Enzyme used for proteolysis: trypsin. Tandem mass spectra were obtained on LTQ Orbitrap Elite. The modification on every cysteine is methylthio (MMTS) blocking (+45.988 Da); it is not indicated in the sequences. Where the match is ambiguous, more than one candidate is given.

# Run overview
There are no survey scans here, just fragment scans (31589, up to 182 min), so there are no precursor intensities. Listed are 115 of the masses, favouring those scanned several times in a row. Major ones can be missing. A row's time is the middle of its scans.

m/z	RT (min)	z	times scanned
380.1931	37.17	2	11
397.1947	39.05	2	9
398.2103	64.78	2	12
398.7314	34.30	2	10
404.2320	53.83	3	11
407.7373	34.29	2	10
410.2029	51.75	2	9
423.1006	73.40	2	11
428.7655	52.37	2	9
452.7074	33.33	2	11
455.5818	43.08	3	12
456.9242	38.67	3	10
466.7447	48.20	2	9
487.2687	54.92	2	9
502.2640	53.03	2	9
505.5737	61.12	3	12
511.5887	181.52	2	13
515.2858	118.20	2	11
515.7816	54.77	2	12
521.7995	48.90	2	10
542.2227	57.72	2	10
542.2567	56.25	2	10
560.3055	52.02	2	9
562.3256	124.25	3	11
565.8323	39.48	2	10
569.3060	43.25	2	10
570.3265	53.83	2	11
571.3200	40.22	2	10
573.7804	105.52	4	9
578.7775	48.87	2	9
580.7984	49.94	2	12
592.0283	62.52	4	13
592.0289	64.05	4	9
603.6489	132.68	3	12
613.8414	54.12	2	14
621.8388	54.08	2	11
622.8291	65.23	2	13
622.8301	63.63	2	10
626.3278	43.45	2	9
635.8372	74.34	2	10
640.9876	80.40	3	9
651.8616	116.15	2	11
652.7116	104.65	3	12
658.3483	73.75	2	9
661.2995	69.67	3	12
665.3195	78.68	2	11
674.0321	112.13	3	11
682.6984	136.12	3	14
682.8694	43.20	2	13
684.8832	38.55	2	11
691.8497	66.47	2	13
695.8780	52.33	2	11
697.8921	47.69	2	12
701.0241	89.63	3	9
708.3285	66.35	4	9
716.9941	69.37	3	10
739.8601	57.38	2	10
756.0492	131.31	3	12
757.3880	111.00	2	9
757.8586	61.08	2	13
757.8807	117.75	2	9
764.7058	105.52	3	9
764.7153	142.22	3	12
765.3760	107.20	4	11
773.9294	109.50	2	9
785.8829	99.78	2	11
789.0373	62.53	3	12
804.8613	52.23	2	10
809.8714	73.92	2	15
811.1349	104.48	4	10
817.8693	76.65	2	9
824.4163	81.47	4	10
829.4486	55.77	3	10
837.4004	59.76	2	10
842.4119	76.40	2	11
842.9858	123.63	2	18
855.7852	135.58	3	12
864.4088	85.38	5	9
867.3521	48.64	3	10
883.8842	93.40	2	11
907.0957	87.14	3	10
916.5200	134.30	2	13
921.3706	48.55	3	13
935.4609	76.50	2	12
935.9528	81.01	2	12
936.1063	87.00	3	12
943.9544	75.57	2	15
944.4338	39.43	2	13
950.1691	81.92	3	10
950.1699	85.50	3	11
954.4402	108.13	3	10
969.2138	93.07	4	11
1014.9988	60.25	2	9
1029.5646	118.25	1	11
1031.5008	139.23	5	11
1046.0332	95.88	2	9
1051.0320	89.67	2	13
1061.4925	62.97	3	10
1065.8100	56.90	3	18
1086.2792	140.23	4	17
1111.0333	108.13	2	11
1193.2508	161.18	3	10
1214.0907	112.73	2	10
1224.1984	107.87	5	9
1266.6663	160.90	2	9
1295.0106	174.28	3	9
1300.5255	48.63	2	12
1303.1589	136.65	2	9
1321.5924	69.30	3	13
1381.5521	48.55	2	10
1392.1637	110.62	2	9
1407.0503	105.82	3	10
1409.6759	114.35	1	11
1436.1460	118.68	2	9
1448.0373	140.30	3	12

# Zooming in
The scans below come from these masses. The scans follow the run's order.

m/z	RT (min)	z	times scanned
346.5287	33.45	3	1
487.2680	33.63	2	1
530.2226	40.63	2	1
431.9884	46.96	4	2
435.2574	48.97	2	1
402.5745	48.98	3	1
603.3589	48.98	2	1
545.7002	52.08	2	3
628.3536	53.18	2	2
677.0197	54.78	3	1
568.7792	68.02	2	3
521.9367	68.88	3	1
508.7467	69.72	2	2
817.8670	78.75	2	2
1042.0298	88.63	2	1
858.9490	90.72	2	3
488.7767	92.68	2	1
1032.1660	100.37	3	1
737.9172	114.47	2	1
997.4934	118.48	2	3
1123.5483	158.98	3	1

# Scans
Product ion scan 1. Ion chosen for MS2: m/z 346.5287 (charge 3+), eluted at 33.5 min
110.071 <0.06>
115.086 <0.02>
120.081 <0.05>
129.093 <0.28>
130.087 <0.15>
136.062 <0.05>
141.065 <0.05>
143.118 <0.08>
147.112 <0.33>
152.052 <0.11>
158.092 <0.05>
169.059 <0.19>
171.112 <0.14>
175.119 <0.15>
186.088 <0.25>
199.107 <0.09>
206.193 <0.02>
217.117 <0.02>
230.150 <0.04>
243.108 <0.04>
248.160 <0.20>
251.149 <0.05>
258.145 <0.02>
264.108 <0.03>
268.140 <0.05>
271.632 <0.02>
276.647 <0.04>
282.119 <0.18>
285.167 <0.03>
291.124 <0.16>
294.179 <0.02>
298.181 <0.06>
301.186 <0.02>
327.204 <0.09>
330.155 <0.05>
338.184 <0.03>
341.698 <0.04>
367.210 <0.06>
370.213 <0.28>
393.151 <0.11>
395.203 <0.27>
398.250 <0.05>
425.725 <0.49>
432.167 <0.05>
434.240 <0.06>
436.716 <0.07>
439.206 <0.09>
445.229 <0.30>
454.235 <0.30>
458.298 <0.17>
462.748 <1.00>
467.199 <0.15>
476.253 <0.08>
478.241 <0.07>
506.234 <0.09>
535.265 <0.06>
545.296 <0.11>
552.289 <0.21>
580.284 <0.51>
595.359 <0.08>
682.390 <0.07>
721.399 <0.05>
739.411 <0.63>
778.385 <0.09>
Sequence: LGQGSHIPTK
Confidence: almost certain, 99%
Fragment assignments: 110.071 = immonium H, 130.087 = y1-NH3, 143.118 = a2, 147.112 = y1, 158.092 = int(GQ-CO), 171.112 = b2, 186.088 = int(GQ), 199.107 = int(PT), 230.150 = y2-H2O, 243.108 = int(GQG), 248.160 = y2, 251.149 = int(HI), 264.108 = int(GSH-H2O), 282.119 = int(GSH), 298.181 = y5++, 327.204 = y3-H2O, 338.184 = b4-H2O, 341.698 = y6++, 370.213 = y7++, 395.203 = int(GSHI), 425.725 = y8-NH3++, 434.240 = y8++, 454.235 = y9-NH3++, 458.298 = y4, 462.748 = y9++, 552.289 = a6, 580.284 = b6, 595.359 = y5, 682.390 = y6, 721.399 = y7-H2O, 739.411 = y7

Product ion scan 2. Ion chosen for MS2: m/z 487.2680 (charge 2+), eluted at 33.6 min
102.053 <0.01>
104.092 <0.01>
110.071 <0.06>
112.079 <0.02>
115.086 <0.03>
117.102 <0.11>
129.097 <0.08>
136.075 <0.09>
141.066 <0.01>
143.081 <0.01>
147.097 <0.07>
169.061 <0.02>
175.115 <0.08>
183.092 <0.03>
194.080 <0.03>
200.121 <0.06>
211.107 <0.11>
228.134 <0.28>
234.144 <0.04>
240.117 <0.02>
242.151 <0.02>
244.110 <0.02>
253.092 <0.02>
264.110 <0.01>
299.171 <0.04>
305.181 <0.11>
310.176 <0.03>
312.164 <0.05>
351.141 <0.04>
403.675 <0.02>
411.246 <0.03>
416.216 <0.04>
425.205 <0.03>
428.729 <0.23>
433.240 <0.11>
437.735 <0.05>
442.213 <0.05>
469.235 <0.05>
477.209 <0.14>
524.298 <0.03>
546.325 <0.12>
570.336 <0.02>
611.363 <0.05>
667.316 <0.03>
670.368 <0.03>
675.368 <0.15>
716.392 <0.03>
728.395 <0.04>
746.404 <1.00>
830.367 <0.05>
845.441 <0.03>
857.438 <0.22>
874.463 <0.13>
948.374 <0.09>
Sequence: VQAEIQASK
Confidence: almost certain, 99%
Fragment assignments: 211.107 = b2-NH3, 228.134 = b2, 234.144 = y2, 242.151 = int(IQ), 299.171 = b3, 305.181 = y3, 416.216 = y4-NH3, 428.729 = y8-H2O++, 433.240 = y4, 437.735 = y8++, 546.325 = y5, 675.368 = y6, 728.395 = y7-H2O, 746.404 = y7, 857.438 = y8-NH3, 874.463 = y8

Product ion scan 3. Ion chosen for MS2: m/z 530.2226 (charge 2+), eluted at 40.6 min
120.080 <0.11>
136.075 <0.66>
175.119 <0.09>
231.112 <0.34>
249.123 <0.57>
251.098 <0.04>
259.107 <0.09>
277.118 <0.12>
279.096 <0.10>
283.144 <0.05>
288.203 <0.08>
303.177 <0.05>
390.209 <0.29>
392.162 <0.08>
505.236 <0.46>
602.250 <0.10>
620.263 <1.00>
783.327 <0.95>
Sequence: EFYDDSQR
Confidence: almost certain, 99%
Fragment assignments: 120.080 = immonium F, 136.075 = immonium Y, 175.119 = y1, 249.123 = a2, 259.107 = b2-H2O, 277.118 = b2, 279.096 = int(YD), 303.177 = y2, 390.209 = y3, 392.162 = y6++, 505.236 = y4, 602.250 = y5-H2O, 620.263 = y5, 783.327 = y6

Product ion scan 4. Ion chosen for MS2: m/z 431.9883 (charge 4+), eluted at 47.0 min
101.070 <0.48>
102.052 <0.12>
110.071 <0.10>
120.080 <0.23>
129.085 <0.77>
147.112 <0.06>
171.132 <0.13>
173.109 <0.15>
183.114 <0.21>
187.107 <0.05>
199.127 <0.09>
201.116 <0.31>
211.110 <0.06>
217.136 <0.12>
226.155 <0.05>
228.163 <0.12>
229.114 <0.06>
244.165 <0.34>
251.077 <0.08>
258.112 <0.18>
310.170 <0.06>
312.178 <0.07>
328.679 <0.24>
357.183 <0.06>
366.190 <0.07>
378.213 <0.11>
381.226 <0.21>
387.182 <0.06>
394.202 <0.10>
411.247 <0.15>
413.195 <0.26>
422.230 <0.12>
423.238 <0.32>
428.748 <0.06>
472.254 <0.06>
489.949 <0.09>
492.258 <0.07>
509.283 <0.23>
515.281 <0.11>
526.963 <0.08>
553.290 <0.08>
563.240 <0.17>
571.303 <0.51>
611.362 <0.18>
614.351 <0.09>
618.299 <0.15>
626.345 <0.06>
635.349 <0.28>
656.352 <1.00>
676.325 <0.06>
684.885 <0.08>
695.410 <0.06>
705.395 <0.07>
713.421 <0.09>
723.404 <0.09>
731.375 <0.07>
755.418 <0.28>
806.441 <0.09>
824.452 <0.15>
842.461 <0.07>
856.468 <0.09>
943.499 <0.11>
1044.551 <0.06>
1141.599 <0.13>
Sequence: GAEVVKPTSTVFQHPK
Confidence: almost certain, 99%
Fragment assignments: 101.070 = a2, 110.071 = immonium H, 120.080 = immonium F, 147.112 = y1, 226.155 = y2-H2O, 244.165 = y2, 258.112 = b3, 328.679 = y5++, 378.213 = y6++, 381.226 = y3, 413.195 = int(FQH), 472.254 = y8++, 489.949 = y13+++, 492.258 = y4-NH3, 509.283 = y4, 571.303 = y10++, 626.345 = y11-H2O++, 635.349 = y11++, 656.352 = y5, 684.885 = y12++, 755.418 = y6, 856.468 = y7, 943.499 = y8, 1044.551 = y9, 1141.599 = y10

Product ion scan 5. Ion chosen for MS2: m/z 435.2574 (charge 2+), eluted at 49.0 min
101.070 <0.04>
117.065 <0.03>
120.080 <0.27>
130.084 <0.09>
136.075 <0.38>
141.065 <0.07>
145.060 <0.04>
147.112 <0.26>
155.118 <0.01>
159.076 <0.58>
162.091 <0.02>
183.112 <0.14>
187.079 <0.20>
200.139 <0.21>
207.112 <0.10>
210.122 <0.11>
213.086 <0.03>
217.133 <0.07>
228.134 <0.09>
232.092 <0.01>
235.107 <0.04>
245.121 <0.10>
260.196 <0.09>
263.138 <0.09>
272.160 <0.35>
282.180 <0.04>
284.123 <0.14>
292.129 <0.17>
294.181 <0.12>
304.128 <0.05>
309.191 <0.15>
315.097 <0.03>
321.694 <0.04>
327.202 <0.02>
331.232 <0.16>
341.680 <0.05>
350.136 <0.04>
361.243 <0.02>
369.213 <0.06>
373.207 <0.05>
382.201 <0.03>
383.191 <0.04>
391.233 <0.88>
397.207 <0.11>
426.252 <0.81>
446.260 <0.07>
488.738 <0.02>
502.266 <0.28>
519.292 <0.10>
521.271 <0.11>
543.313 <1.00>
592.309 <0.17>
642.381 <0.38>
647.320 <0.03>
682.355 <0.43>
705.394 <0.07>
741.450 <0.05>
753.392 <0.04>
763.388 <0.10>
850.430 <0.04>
Sequence: QVVPDALK
Confidence: about even, 50%
Lower-ranked matches: QVVPDAIK (about even, 50%)
Leucine and isoleucine cannot be told apart here.
Fragment assignments under the best match: 101.070 = a1, 130.084 = y1-NH3, 147.112 = y1, 200.139 = a2, 210.122 = b2-H2O, 213.086 = int(PD), 228.134 = b2, 260.196 = y2, 272.160 = y5++, 284.123 = int(PDA), 309.191 = b3-H2O, 321.694 = y6++, 327.202 = b3, 331.232 = y3, 383.191 = int(VPDA), 397.207 = int(PDAL), 426.252 = parent-H2O++, 446.260 = y4, 521.271 = b5-H2O, 543.313 = y5, 592.309 = b6-H2O, 642.381 = y6, 705.394 = b7-H2O, 741.450 = y7

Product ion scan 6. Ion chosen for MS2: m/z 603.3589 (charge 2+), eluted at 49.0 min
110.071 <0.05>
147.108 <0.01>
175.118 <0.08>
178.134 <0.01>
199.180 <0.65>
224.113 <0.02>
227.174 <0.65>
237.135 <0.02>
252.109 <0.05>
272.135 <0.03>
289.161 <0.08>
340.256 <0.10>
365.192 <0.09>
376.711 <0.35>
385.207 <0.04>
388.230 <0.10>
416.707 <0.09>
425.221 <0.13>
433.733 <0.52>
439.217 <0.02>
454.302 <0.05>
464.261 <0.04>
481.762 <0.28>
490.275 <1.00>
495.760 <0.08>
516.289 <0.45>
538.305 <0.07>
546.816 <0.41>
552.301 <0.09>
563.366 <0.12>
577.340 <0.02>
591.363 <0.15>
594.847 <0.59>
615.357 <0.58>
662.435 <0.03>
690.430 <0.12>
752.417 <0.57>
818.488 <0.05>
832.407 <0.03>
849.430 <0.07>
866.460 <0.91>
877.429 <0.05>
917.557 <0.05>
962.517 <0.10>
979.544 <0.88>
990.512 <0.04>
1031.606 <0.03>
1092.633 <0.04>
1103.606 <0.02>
Sequence: LIINHVQVNR
Confidence: almost certain, 99%
Fragment assignments: 110.071 = immonium H, 175.118 = y1, 199.180 = a2, 224.113 = int(NH-CO), 227.174 = b2, 237.135 = int(HV), 252.109 = int(NH), 272.135 = y2-NH3, 289.161 = y2, 340.256 = b3, 365.192 = int(INH), 376.711 = y6++, 388.230 = y3, 425.221 = y7-NH3++, 433.733 = y7++, 454.302 = b4, 464.261 = int(INHV), 481.762 = y8-NH3++, 490.275 = y8++, 516.289 = y4, 538.305 = y9-NH3++, 546.816 = y9++, 563.366 = a5, 591.363 = b5, 594.847 = parent-NH3++, 615.357 = y5, 662.435 = a6, 690.430 = b6, 752.417 = y6, 818.488 = b7, 849.430 = y7-NH3, 866.460 = y7, 917.557 = b8, 962.517 = y8-NH3, 979.544 = y8, 1031.606 = b9, 1092.633 = y9

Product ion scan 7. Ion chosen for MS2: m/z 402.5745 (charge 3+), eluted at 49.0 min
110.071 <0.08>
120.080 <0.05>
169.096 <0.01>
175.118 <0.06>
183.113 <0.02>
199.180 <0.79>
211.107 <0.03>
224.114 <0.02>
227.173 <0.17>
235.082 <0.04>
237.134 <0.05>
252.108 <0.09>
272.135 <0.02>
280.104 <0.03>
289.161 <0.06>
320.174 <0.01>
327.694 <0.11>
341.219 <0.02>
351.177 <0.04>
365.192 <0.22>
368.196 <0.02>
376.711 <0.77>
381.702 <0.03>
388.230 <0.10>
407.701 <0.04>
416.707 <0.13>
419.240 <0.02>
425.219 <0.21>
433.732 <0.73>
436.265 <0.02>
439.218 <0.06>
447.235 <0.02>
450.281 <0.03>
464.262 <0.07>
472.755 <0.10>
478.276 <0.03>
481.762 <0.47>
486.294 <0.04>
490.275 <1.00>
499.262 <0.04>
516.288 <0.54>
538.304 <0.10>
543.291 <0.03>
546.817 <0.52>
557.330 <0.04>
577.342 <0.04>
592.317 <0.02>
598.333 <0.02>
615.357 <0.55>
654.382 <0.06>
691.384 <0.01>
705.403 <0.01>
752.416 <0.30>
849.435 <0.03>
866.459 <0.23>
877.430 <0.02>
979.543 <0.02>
Same neutral mass as scan 6, at another charge and at about the same time. The peaks in common include that scan's y5, y6, y6++, y7, y7++, y8, y8++ and y9++.
Sequence: LIINHVQVNR
Confidence: almost certain, 99%
Fragment assignments: 110.071 = immonium H, 175.118 = y1, 199.180 = a2, 224.114 = int(NH-CO), 227.173 = b2, 237.134 = int(HV), 252.108 = int(NH), 272.135 = y2-NH3, 289.161 = y2, 341.219 = int(IIN), 351.177 = int(NHV), 365.192 = int(INH), 368.196 = y6-NH3++, 376.711 = y6++, 388.230 = y3, 425.219 = y7-NH3++, 433.732 = y7++, 450.281 = b8-H2O++, 464.262 = int(INHV), 478.276 = int(IINH), 481.762 = y8-NH3++, 490.275 = y8++, 499.262 = y4-NH3, 516.288 = y4, 538.304 = y9-NH3++, 546.817 = y9++, 598.333 = y5-NH3, 615.357 = y5, 752.416 = y6, 849.435 = y7-NH3, 866.459 = y7, 979.543 = y8

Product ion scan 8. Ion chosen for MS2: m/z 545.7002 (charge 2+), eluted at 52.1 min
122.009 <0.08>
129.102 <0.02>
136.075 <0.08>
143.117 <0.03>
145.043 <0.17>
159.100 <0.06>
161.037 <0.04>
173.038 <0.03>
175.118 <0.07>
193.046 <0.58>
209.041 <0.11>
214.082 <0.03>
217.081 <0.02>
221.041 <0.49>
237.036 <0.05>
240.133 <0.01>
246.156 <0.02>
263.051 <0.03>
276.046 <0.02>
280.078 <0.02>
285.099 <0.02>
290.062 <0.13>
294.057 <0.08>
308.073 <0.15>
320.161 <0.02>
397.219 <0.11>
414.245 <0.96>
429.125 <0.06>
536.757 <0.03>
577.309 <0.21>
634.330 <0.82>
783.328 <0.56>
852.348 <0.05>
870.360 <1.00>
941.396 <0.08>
Sequence: CASCGYPAAR
Confidence: almost certain, 99%
Fragment assignments: 122.009 = a1, 136.075 = immonium Y, 175.118 = y1, 193.046 = a2, 209.041 = int(SC-CO), 221.041 = b2, 237.036 = int(SC), 240.133 = int(PAA), 246.156 = y2, 276.046 = int(SCG-H2O), 280.078 = a3, 290.062 = b3-H2O, 294.057 = int(SCG), 308.073 = b3, 397.219 = y4-NH3, 414.245 = y4, 577.309 = y5, 634.330 = y6, 783.328 = y7, 852.348 = y8-H2O, 870.360 = y8, 941.396 = y9

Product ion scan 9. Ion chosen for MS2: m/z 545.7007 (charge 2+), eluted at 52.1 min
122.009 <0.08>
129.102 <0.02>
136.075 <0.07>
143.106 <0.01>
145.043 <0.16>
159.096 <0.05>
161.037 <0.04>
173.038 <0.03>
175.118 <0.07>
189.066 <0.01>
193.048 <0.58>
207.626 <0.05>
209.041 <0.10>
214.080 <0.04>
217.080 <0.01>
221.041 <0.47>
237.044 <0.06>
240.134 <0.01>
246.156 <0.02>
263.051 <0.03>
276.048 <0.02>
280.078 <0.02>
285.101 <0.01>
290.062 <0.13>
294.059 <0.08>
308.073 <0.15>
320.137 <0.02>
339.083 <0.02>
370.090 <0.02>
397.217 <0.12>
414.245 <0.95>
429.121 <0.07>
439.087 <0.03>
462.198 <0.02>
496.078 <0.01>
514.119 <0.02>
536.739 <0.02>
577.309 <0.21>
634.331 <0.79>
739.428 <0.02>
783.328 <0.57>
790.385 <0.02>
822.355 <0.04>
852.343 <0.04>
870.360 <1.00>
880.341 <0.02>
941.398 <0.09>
Same precursor as scan 8 and at about the same time. Shared peaks include that scan's y1, y2, y4, y5, y6, y7, y8 and y9.
Sequence: CASCGYPAAR
Confidence: almost certain, 99%
Fragment assignments: 122.009 = a1, 136.075 = immonium Y, 175.118 = y1, 193.048 = a2, 221.041 = b2, 240.134 = int(PAA), 246.156 = y2, 276.048 = int(SCG-H2O), 280.078 = a3, 290.062 = b3-H2O, 294.059 = int(SCG), 308.073 = b3, 370.090 = int(CGY), 397.217 = y4-NH3, 414.245 = y4, 462.198 = y9-H2O++, 496.078 = b5-H2O, 577.309 = y5, 634.331 = y6, 783.328 = y7, 852.343 = y8-H2O, 870.360 = y8, 941.398 = y9

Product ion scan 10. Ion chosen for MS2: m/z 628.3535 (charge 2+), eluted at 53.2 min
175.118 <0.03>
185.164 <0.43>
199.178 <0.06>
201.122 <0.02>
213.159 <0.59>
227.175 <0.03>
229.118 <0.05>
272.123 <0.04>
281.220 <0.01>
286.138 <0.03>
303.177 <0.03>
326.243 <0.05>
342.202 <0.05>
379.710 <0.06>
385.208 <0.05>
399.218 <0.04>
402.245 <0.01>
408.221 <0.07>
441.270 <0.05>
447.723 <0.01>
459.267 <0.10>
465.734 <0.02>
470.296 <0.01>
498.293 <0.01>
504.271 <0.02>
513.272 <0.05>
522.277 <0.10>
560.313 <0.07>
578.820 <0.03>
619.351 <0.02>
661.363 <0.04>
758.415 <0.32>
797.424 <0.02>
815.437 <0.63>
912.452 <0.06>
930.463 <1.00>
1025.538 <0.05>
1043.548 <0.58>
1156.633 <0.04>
Sequence: VLIDGPTTGVQR
Confidence: almost certain, 99%
Fragment assignments: 175.118 = y1, 185.164 = a2, 201.122 = int(ID-CO), 213.159 = b2, 227.175 = int(LI), 229.118 = int(ID), 286.138 = int(IDG), 303.177 = y2, 326.243 = b3, 342.202 = int(LID), 379.710 = y7++, 399.218 = y8-H2O++, 402.245 = y3, 408.221 = y8++, 441.270 = b4, 459.267 = y4, 465.734 = y9++, 470.296 = a5, 498.293 = b5, 513.272 = y10-H2O++, 522.277 = y10++, 560.313 = y5, 578.820 = y11++, 619.351 = parent-H2O++, 661.363 = y6, 758.415 = y7, 797.424 = y8-H2O, 815.437 = y8, 912.452 = y9-H2O, 930.463 = y9, 1025.538 = y10-H2O, 1043.548 = y10, 1156.633 = y11

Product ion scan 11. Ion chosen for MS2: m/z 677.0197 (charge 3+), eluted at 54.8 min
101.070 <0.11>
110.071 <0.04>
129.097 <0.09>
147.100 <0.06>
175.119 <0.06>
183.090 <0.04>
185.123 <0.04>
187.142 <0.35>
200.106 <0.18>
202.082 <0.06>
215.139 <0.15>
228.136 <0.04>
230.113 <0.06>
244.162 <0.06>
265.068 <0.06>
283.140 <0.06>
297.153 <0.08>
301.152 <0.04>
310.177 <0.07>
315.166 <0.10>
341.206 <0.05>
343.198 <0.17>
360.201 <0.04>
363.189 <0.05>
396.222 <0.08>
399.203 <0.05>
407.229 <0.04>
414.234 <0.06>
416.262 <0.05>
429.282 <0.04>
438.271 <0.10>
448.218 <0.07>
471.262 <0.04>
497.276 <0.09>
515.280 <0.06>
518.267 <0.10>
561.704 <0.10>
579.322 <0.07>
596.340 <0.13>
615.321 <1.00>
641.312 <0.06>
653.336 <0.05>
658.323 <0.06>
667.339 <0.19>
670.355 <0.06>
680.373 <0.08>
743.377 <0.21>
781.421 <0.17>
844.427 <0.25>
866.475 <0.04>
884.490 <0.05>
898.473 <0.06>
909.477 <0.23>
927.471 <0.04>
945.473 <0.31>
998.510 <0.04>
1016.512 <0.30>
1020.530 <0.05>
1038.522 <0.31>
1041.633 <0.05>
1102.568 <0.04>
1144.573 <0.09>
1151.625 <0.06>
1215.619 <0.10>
Sequence: TIQATVAQAQATTQPSAGQR as its M+1 isotope
Confidence: almost certain, 99%
Fragment assignments: 101.070 = immonium Q, 175.119 = y1, 187.142 = a2, 215.139 = b2, 230.113 = int(TQ), 283.140 = int(QAT-H2O), 301.152 = int(QAT), 343.198 = b3, 360.201 = y3, 363.189 = y7-H2O++, 396.222 = b4-H2O, 414.234 = b4, 497.276 = b5-H2O, 515.280 = b5, 518.267 = y5, 596.340 = b6-H2O, 615.321 = y6, 743.377 = y7, 844.427 = y8, 866.475 = b9-H2O, 884.490 = b9, 927.471 = y9-H2O, 945.473 = y9, 998.510 = y10-H2O, 1016.512 = y10, 1144.573 = y11, 1215.619 = y12

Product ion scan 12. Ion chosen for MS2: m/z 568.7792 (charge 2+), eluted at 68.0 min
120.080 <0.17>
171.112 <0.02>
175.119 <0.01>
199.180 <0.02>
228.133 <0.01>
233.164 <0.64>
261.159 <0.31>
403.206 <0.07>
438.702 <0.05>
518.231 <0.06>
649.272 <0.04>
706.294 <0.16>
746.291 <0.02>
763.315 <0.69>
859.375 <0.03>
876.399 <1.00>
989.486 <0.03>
Sequence: FILGGMDNNR
Confidence: almost certain, 99%
Fragment assignments: 120.080 = immonium F, 171.112 = int(LG), 175.119 = y1, 228.133 = int(LGG), 233.164 = a2, 261.159 = b2, 403.206 = y3, 438.702 = y8++, 518.231 = y4, 649.272 = y5, 706.294 = y6, 746.291 = y7-NH3, 763.315 = y7, 859.375 = y8-NH3, 876.399 = y8, 989.486 = y9

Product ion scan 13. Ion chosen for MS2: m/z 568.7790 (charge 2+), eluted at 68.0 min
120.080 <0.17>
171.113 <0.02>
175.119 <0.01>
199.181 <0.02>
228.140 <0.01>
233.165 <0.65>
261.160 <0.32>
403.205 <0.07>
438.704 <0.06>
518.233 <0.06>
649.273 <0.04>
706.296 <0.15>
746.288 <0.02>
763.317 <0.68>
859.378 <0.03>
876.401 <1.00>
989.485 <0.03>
Same precursor as scan 12 and at about the same time. Recurring here: that scan's y3, y4, y5, y6, y7, y8, y8++ and y9.
Sequence: FILGGMDNNR
Confidence: almost certain, 99%
Fragment assignments: 120.080 = immonium F, 171.113 = int(LG), 175.119 = y1, 233.165 = a2, 261.160 = b2, 403.205 = y3, 438.704 = y8++, 518.233 = y4, 649.273 = y5, 706.296 = y6, 746.288 = y7-NH3, 763.317 = y7, 859.378 = y8-NH3, 876.401 = y8, 989.485 = y9

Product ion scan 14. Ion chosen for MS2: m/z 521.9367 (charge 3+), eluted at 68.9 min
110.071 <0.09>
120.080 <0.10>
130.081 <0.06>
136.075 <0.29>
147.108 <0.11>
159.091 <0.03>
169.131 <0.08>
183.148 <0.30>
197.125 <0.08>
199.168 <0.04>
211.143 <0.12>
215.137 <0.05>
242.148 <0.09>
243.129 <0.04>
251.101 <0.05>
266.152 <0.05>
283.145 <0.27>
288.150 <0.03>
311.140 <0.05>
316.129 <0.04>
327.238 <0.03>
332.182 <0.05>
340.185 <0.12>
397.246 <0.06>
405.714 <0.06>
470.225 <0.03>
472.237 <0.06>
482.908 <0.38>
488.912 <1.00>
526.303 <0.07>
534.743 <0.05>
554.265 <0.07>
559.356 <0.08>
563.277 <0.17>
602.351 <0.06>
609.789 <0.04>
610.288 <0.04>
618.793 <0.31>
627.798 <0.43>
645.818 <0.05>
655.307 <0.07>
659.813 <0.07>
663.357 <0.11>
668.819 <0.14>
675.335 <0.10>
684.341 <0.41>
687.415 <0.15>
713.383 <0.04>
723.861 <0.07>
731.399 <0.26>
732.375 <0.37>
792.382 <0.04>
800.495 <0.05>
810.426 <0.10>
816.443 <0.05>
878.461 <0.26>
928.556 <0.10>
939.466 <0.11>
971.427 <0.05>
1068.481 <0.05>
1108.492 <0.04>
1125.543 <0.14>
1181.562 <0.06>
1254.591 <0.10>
Sequence: VPIEWEFHEIHK
Confidence: almost certain, 99%
Fragment assignments: 110.071 = immonium H, 120.080 = immonium F, 159.091 = immonium W, 169.131 = a2, 197.125 = b2, 332.182 = y5++, 340.185 = int(PIE), 405.714 = y6++, 488.912 = y11+++, 526.303 = y4, 554.265 = y8-H2O++, 563.277 = y8++, 618.793 = y9-H2O++, 627.798 = y9++, 655.307 = int(PIEWE), 663.357 = y5, 675.335 = y10-H2O++, 684.341 = y10++, 723.861 = y11-H2O++, 810.426 = y6, 939.466 = y7, 1125.543 = y8, 1254.591 = y9

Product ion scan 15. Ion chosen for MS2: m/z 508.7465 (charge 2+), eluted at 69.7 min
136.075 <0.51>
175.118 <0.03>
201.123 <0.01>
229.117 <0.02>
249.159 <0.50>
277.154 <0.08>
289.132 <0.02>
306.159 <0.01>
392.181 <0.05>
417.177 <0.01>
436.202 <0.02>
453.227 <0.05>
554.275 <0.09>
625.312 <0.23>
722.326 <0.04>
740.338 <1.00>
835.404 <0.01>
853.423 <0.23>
Sequence: YLDATFMR
Confidence: almost certain, 99%
Fragment assignments: 136.075 = immonium Y, 175.118 = y1, 201.123 = int(LD-CO), 229.117 = int(LD), 249.159 = a2, 277.154 = b2, 289.132 = y2-NH3, 306.159 = y2, 392.181 = b3, 436.202 = y3-NH3, 453.227 = y3, 554.275 = y4, 625.312 = y5, 722.326 = y6-H2O, 740.338 = y6, 835.404 = y7-H2O, 853.423 = y7

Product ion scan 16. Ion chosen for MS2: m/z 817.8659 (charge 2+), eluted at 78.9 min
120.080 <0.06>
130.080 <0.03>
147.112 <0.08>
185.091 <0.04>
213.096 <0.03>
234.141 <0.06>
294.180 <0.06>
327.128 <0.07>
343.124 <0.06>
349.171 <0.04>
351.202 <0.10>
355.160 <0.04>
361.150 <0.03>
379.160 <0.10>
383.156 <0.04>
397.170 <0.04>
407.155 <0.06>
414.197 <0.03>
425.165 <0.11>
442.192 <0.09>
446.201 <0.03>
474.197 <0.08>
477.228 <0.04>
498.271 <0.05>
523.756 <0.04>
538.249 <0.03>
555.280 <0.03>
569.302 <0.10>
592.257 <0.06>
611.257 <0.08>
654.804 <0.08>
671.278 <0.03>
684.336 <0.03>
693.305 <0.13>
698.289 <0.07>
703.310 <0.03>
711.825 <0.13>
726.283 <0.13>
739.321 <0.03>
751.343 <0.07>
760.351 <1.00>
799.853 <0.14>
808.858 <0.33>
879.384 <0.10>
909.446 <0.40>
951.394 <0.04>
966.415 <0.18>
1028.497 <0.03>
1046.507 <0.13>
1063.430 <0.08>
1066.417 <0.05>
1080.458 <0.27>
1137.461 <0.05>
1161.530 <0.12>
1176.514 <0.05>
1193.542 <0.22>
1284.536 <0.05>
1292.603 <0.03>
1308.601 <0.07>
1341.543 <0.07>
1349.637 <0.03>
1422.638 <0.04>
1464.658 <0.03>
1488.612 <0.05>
Sequence: DPNFDHPQDAFGFK
Confidence: almost certain, 99%
Fragment assignments: 120.080 = immonium F, 147.112 = y1, 185.091 = a2, 294.180 = y2, 327.128 = b3, 351.202 = y3, 446.201 = a4, 474.197 = b4, 498.271 = y4, 523.756 = y9++, 569.302 = y5, 611.257 = int(PNFDH), 654.804 = y11++, 671.278 = b12++, 684.336 = y6, 698.289 = a6, 703.310 = y12-NH3++, 711.825 = y12++, 726.283 = b6, 751.343 = y13-H2O++, 760.351 = y13++, 808.858 = parent-H2O++, 909.446 = y8, 951.394 = b8, 1028.497 = y9-H2O, 1046.507 = y9, 1066.417 = b9, 1137.461 = b10, 1161.530 = y10, 1284.536 = b11, 1308.601 = y11, 1341.543 = b12, 1422.638 = y12, 1488.612 = b13

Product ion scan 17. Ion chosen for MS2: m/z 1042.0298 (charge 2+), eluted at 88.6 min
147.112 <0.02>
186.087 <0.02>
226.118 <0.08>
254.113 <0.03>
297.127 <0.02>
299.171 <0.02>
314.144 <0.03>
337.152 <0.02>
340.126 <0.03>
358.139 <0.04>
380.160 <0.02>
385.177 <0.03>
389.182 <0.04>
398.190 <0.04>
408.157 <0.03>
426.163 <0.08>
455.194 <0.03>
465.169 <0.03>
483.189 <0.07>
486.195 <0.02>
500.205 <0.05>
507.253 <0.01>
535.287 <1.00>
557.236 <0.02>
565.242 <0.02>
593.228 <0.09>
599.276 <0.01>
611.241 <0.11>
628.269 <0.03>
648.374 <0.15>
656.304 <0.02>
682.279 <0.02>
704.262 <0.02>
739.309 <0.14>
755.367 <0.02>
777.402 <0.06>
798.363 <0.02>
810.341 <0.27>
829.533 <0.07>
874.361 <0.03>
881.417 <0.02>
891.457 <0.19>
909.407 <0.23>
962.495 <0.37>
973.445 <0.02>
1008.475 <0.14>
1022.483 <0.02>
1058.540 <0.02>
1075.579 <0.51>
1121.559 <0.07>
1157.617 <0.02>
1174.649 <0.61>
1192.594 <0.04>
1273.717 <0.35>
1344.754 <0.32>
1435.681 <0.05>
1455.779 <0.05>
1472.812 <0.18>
Sequence: D[-18.0106]GVGDGQQAVVLANELPQYK
Confidence: more likely than not, 70%
Lower-ranked matches: DGVGD[-18.0106]GQQAVVLANELPQYK (less likely, 15%)
The site of the modification is ambiguous.
Fragment assignments under the best match: 147.112 = y1, 186.087 = int(GQ), 226.118 = a3, 254.113 = b3, 299.171 = int(QAV), 314.144 = int(GQQ), 358.139 = int(GDGQ), 389.182 = int(PQY), 426.163 = b5, 465.169 = b6-H2O, 535.287 = y4, 593.228 = b7-H2O, 611.241 = b7, 648.374 = y5, 810.341 = b9, 881.417 = a10, 891.457 = y7, 909.407 = b10, 962.495 = y8, 1008.475 = b11, 1075.579 = y9, 1121.559 = b12, 1157.617 = y10-NH3, 1174.649 = y10, 1192.594 = b13, 1273.717 = y11, 1344.754 = y12, 1435.681 = b15, 1455.779 = y13-NH3, 1472.812 = y13

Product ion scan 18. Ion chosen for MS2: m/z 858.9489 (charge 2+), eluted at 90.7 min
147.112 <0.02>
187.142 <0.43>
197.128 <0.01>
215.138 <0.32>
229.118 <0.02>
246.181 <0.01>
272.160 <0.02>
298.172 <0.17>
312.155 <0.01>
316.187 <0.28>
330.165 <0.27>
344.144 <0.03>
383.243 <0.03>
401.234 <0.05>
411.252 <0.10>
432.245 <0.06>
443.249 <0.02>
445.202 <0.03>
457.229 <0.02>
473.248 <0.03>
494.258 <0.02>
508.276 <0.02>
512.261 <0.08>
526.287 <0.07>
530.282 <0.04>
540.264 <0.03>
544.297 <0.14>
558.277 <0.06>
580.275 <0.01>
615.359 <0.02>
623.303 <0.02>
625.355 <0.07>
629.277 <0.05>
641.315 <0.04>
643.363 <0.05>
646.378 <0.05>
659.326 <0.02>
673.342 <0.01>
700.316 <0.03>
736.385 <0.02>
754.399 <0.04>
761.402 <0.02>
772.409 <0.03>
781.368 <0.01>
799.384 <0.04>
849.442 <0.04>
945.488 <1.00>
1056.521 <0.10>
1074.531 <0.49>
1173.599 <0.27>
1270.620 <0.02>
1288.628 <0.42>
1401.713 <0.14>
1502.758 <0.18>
Sequence: TITLDVEPSDTIDAVK
Confidence: almost certain, 99%
Fragment assignments: 147.112 = y1, 187.142 = a2, 197.128 = b2-H2O, 215.138 = b2, 229.118 = int(LD), 246.181 = y2, 298.172 = b3-H2O, 312.155 = int(TLD-H2O), 316.187 = b3, 330.165 = int(TLD), 344.144 = int(DVE), 432.245 = y4, 443.249 = int(ITLD), 457.229 = int(LDVE), 473.248 = y9++, 526.287 = b5-H2O, 544.297 = b5, 625.355 = b6-H2O, 629.277 = int(PSDTID), 643.363 = b6, 646.378 = y6, 754.399 = b7-H2O, 761.402 = y7, 772.409 = b7, 945.488 = y9, 1056.521 = y10-H2O, 1074.531 = y10, 1173.599 = y11, 1270.620 = y12-H2O, 1288.628 = y12, 1401.713 = y13, 1502.758 = y14

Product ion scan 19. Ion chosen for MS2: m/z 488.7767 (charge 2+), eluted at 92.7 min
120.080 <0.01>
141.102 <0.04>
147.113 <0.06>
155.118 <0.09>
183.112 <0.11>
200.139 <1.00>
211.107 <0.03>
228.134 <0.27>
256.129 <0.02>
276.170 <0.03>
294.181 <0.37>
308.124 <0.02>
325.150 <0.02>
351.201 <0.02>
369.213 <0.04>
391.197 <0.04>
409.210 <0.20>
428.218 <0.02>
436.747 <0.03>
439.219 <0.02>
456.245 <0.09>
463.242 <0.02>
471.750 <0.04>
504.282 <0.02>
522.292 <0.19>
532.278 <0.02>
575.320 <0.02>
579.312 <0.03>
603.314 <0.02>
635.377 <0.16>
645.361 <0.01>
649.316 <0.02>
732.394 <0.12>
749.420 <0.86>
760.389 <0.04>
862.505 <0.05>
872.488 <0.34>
Sequence: NINLLDFK
Confidence: almost certain, 99%
Fragment assignments: 120.080 = immonium F, 147.113 = y1, 200.139 = a2, 211.107 = b2-NH3, 228.134 = b2, 276.170 = y2-H2O, 294.181 = y2, 325.150 = b3-NH3, 391.197 = y3-H2O, 409.210 = y3, 456.245 = int(NLLD), 504.282 = y4-H2O, 522.292 = y4, 635.377 = y5, 732.394 = y6-NH3, 749.420 = y6, 862.505 = y7

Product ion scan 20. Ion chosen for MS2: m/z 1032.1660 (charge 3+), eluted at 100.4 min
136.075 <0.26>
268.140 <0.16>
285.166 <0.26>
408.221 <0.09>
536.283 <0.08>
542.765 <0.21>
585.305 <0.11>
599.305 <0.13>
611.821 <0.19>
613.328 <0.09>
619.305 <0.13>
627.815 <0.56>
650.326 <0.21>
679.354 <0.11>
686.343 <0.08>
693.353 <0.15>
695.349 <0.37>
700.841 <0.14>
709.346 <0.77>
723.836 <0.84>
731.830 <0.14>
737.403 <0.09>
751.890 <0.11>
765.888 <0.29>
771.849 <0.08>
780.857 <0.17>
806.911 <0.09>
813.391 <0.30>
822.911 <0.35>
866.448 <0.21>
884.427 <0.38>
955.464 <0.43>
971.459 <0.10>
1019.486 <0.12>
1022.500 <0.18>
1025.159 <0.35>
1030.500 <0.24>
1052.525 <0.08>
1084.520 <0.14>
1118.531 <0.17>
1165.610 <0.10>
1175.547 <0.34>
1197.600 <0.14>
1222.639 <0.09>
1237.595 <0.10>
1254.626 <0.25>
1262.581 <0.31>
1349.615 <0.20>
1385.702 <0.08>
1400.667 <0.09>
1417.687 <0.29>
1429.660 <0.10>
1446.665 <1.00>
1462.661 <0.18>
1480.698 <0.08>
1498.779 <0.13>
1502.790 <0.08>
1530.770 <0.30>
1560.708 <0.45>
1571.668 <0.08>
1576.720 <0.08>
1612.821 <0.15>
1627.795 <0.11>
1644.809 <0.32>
Sequence: QRPGQGLEWIGM[+15.9949]THPNSGSTNYNQKFK as its M+3 isotope
Confidence: about even, 40%
Lower-ranked matches: QRPGQGLEWIGMTH[+15.9949]PNSGSTNYNQKFK as its M+3 isotope (less likely, 5%)
The site of the modification is ambiguous.
Fragment assignments under the best match: 136.075 = immonium Y, 268.140 = b2-NH3, 285.166 = b2, 611.821 = b11++, 737.403 = b7, 866.448 = b8, 1025.159 = parent-H2O+++, 1052.525 = b9, 1165.610 = b10, 1222.639 = b11, 1262.581 = b23-H2O++

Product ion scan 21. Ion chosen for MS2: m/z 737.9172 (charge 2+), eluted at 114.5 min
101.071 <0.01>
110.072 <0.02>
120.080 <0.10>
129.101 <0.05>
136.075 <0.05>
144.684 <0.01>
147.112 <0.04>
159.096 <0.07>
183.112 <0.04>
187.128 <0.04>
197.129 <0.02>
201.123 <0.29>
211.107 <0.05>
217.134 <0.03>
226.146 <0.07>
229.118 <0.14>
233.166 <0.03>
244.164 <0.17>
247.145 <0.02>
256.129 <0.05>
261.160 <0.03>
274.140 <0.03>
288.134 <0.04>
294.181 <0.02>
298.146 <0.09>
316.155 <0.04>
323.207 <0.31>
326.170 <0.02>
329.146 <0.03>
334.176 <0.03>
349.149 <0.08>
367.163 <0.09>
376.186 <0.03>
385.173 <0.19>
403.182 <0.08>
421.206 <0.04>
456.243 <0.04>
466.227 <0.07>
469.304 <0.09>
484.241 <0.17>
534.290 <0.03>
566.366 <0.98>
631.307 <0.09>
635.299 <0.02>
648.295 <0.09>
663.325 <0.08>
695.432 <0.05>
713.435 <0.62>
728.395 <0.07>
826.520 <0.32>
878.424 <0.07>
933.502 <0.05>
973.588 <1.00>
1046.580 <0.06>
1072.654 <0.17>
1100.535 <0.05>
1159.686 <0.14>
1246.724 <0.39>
Sequence: EVSSVFIFPPKPK
Confidence: almost certain, 99%
Fragment assignments: 120.080 = immonium F, 129.101 = y1-H2O, 147.112 = y1, 201.123 = a2, 211.107 = b2-H2O, 229.118 = b2, 233.166 = int(FI-CO), 244.164 = y2, 247.145 = int(VF), 256.129 = int(VSS-H2O), 261.160 = int(FI), 274.140 = int(VSS), 316.155 = b3, 323.207 = int(PPK), 334.176 = int(SVF), 385.173 = b4-H2O, 403.182 = b4, 421.206 = int(SSVF), 484.241 = b5-H2O, 566.366 = y5, 631.307 = b6-H2O, 713.435 = y6, 826.520 = y7, 973.588 = y8, 1072.654 = y9, 1159.686 = y10, 1246.724 = y11

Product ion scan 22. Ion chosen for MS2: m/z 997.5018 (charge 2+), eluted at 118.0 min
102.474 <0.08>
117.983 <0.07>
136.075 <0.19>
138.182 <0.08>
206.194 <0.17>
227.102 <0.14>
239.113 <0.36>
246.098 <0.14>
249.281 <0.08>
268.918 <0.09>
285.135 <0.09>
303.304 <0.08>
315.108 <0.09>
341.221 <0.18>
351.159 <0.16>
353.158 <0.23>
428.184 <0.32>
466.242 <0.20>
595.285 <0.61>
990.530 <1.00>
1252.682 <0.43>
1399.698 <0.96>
Sequence: YYTLAQ[+0.9840]YVPVDSFANLK as its M+1 isotope
Confidence: less likely, 35%
Lower-ranked matches: THNLEPYFESFINNLR (less likely, 30%)
Fragment assignments under the best match: 136.075 = immonium Y, 428.184 = b3, 990.530 = y9, 1252.682 = y11

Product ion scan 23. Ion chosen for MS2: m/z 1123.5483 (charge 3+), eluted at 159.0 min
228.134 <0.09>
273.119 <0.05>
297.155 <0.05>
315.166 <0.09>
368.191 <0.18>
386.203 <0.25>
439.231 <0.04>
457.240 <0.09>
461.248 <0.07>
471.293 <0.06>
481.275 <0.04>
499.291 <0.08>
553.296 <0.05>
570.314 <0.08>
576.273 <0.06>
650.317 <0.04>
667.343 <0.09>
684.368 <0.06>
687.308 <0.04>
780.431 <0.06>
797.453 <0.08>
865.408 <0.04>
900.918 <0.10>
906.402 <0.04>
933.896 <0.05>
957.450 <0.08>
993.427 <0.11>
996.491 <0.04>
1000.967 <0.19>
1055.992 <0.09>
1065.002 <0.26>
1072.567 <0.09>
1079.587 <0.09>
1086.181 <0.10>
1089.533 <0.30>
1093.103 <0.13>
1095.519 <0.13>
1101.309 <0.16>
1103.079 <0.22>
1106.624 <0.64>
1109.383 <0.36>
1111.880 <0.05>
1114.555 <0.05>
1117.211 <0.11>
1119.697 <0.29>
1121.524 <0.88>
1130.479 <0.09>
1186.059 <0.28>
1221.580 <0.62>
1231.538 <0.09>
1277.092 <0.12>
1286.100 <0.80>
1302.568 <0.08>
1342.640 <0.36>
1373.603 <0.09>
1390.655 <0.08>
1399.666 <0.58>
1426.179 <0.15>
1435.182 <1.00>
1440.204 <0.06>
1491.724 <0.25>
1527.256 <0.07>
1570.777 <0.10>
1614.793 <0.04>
Sequence: LNSAIANLEAEIQSLADQLAATHSSQDDNTAR as its M+1 isotope
Confidence: almost certain, 99%
Fragment assignments: 228.134 = b2, 273.119 = int(NSA), 297.155 = b3-H2O, 315.166 = b3, 368.191 = b4-H2O, 386.203 = b4, 461.248 = y4, 471.293 = a5, 481.275 = b5-H2O, 499.291 = b5, 553.296 = b6-NH3, 576.273 = y5, 667.343 = b7-NH3, 684.368 = b7, 687.308 = y13++, 780.431 = b8-NH3, 797.453 = b8, 900.918 = y17++, 906.402 = y8, 957.450 = y18++, 993.427 = y9, 1000.967 = y19++, 1055.992 = y20-H2O++, 1065.002 = y20++, 1117.211 = parent-H2O+++, 1130.479 = y10, 1186.059 = y22++, 1221.580 = y23++, 1231.538 = y11, 1277.092 = y24-H2O++, 1286.100 = y24++, 1302.568 = y12, 1342.640 = y25++, 1373.603 = y13, 1390.655 = y26-H2O++, 1399.666 = y26++, 1426.179 = y27-H2O++, 1435.182 = y27++, 1491.724 = y28++, 1527.256 = y29++

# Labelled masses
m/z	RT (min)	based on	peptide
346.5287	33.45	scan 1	LGQGSHIPTK
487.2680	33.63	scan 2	VQAEIQASK
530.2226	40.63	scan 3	EFYDDSQR
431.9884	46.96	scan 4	GAEVVKPTSTVFQHPK
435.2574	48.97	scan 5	QVVPDALK (I or L uncertain)
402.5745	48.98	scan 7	LIINHVQVNR
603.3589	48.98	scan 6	LIINHVQVNR
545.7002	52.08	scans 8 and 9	CASCGYPAAR
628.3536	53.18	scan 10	VLIDGPTTGVQR
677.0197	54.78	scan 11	TIQATVAQAQATTQPSAGQR as its M+1 isotope
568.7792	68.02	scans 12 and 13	FILGGMDNNR
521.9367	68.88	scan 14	VPIEWEFHEIHK
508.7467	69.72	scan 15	YLDATFMR
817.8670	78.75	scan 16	DPNFDHPQDAFGFK
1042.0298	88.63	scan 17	D[-18.0106]GVGDGQQAVVLANELPQYK (site uncertain)
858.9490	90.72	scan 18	TITLDVEPSDTIDAVK
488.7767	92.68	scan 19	NINLLDFK
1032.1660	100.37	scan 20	QRPGQGLEWIGM[+15.9949]THPNSGSTNYNQKFK as its M+3 isotope (only a guess)
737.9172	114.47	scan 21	EVSSVFIFPPKPK
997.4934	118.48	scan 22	YYTLAQ[+0.9840]YVPVDSFANLK as its M+1 isotope (only a guess)
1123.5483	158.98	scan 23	LNSAIANLEAEIQSLADQLAATHSSQDDNTAR as its M+1 isotope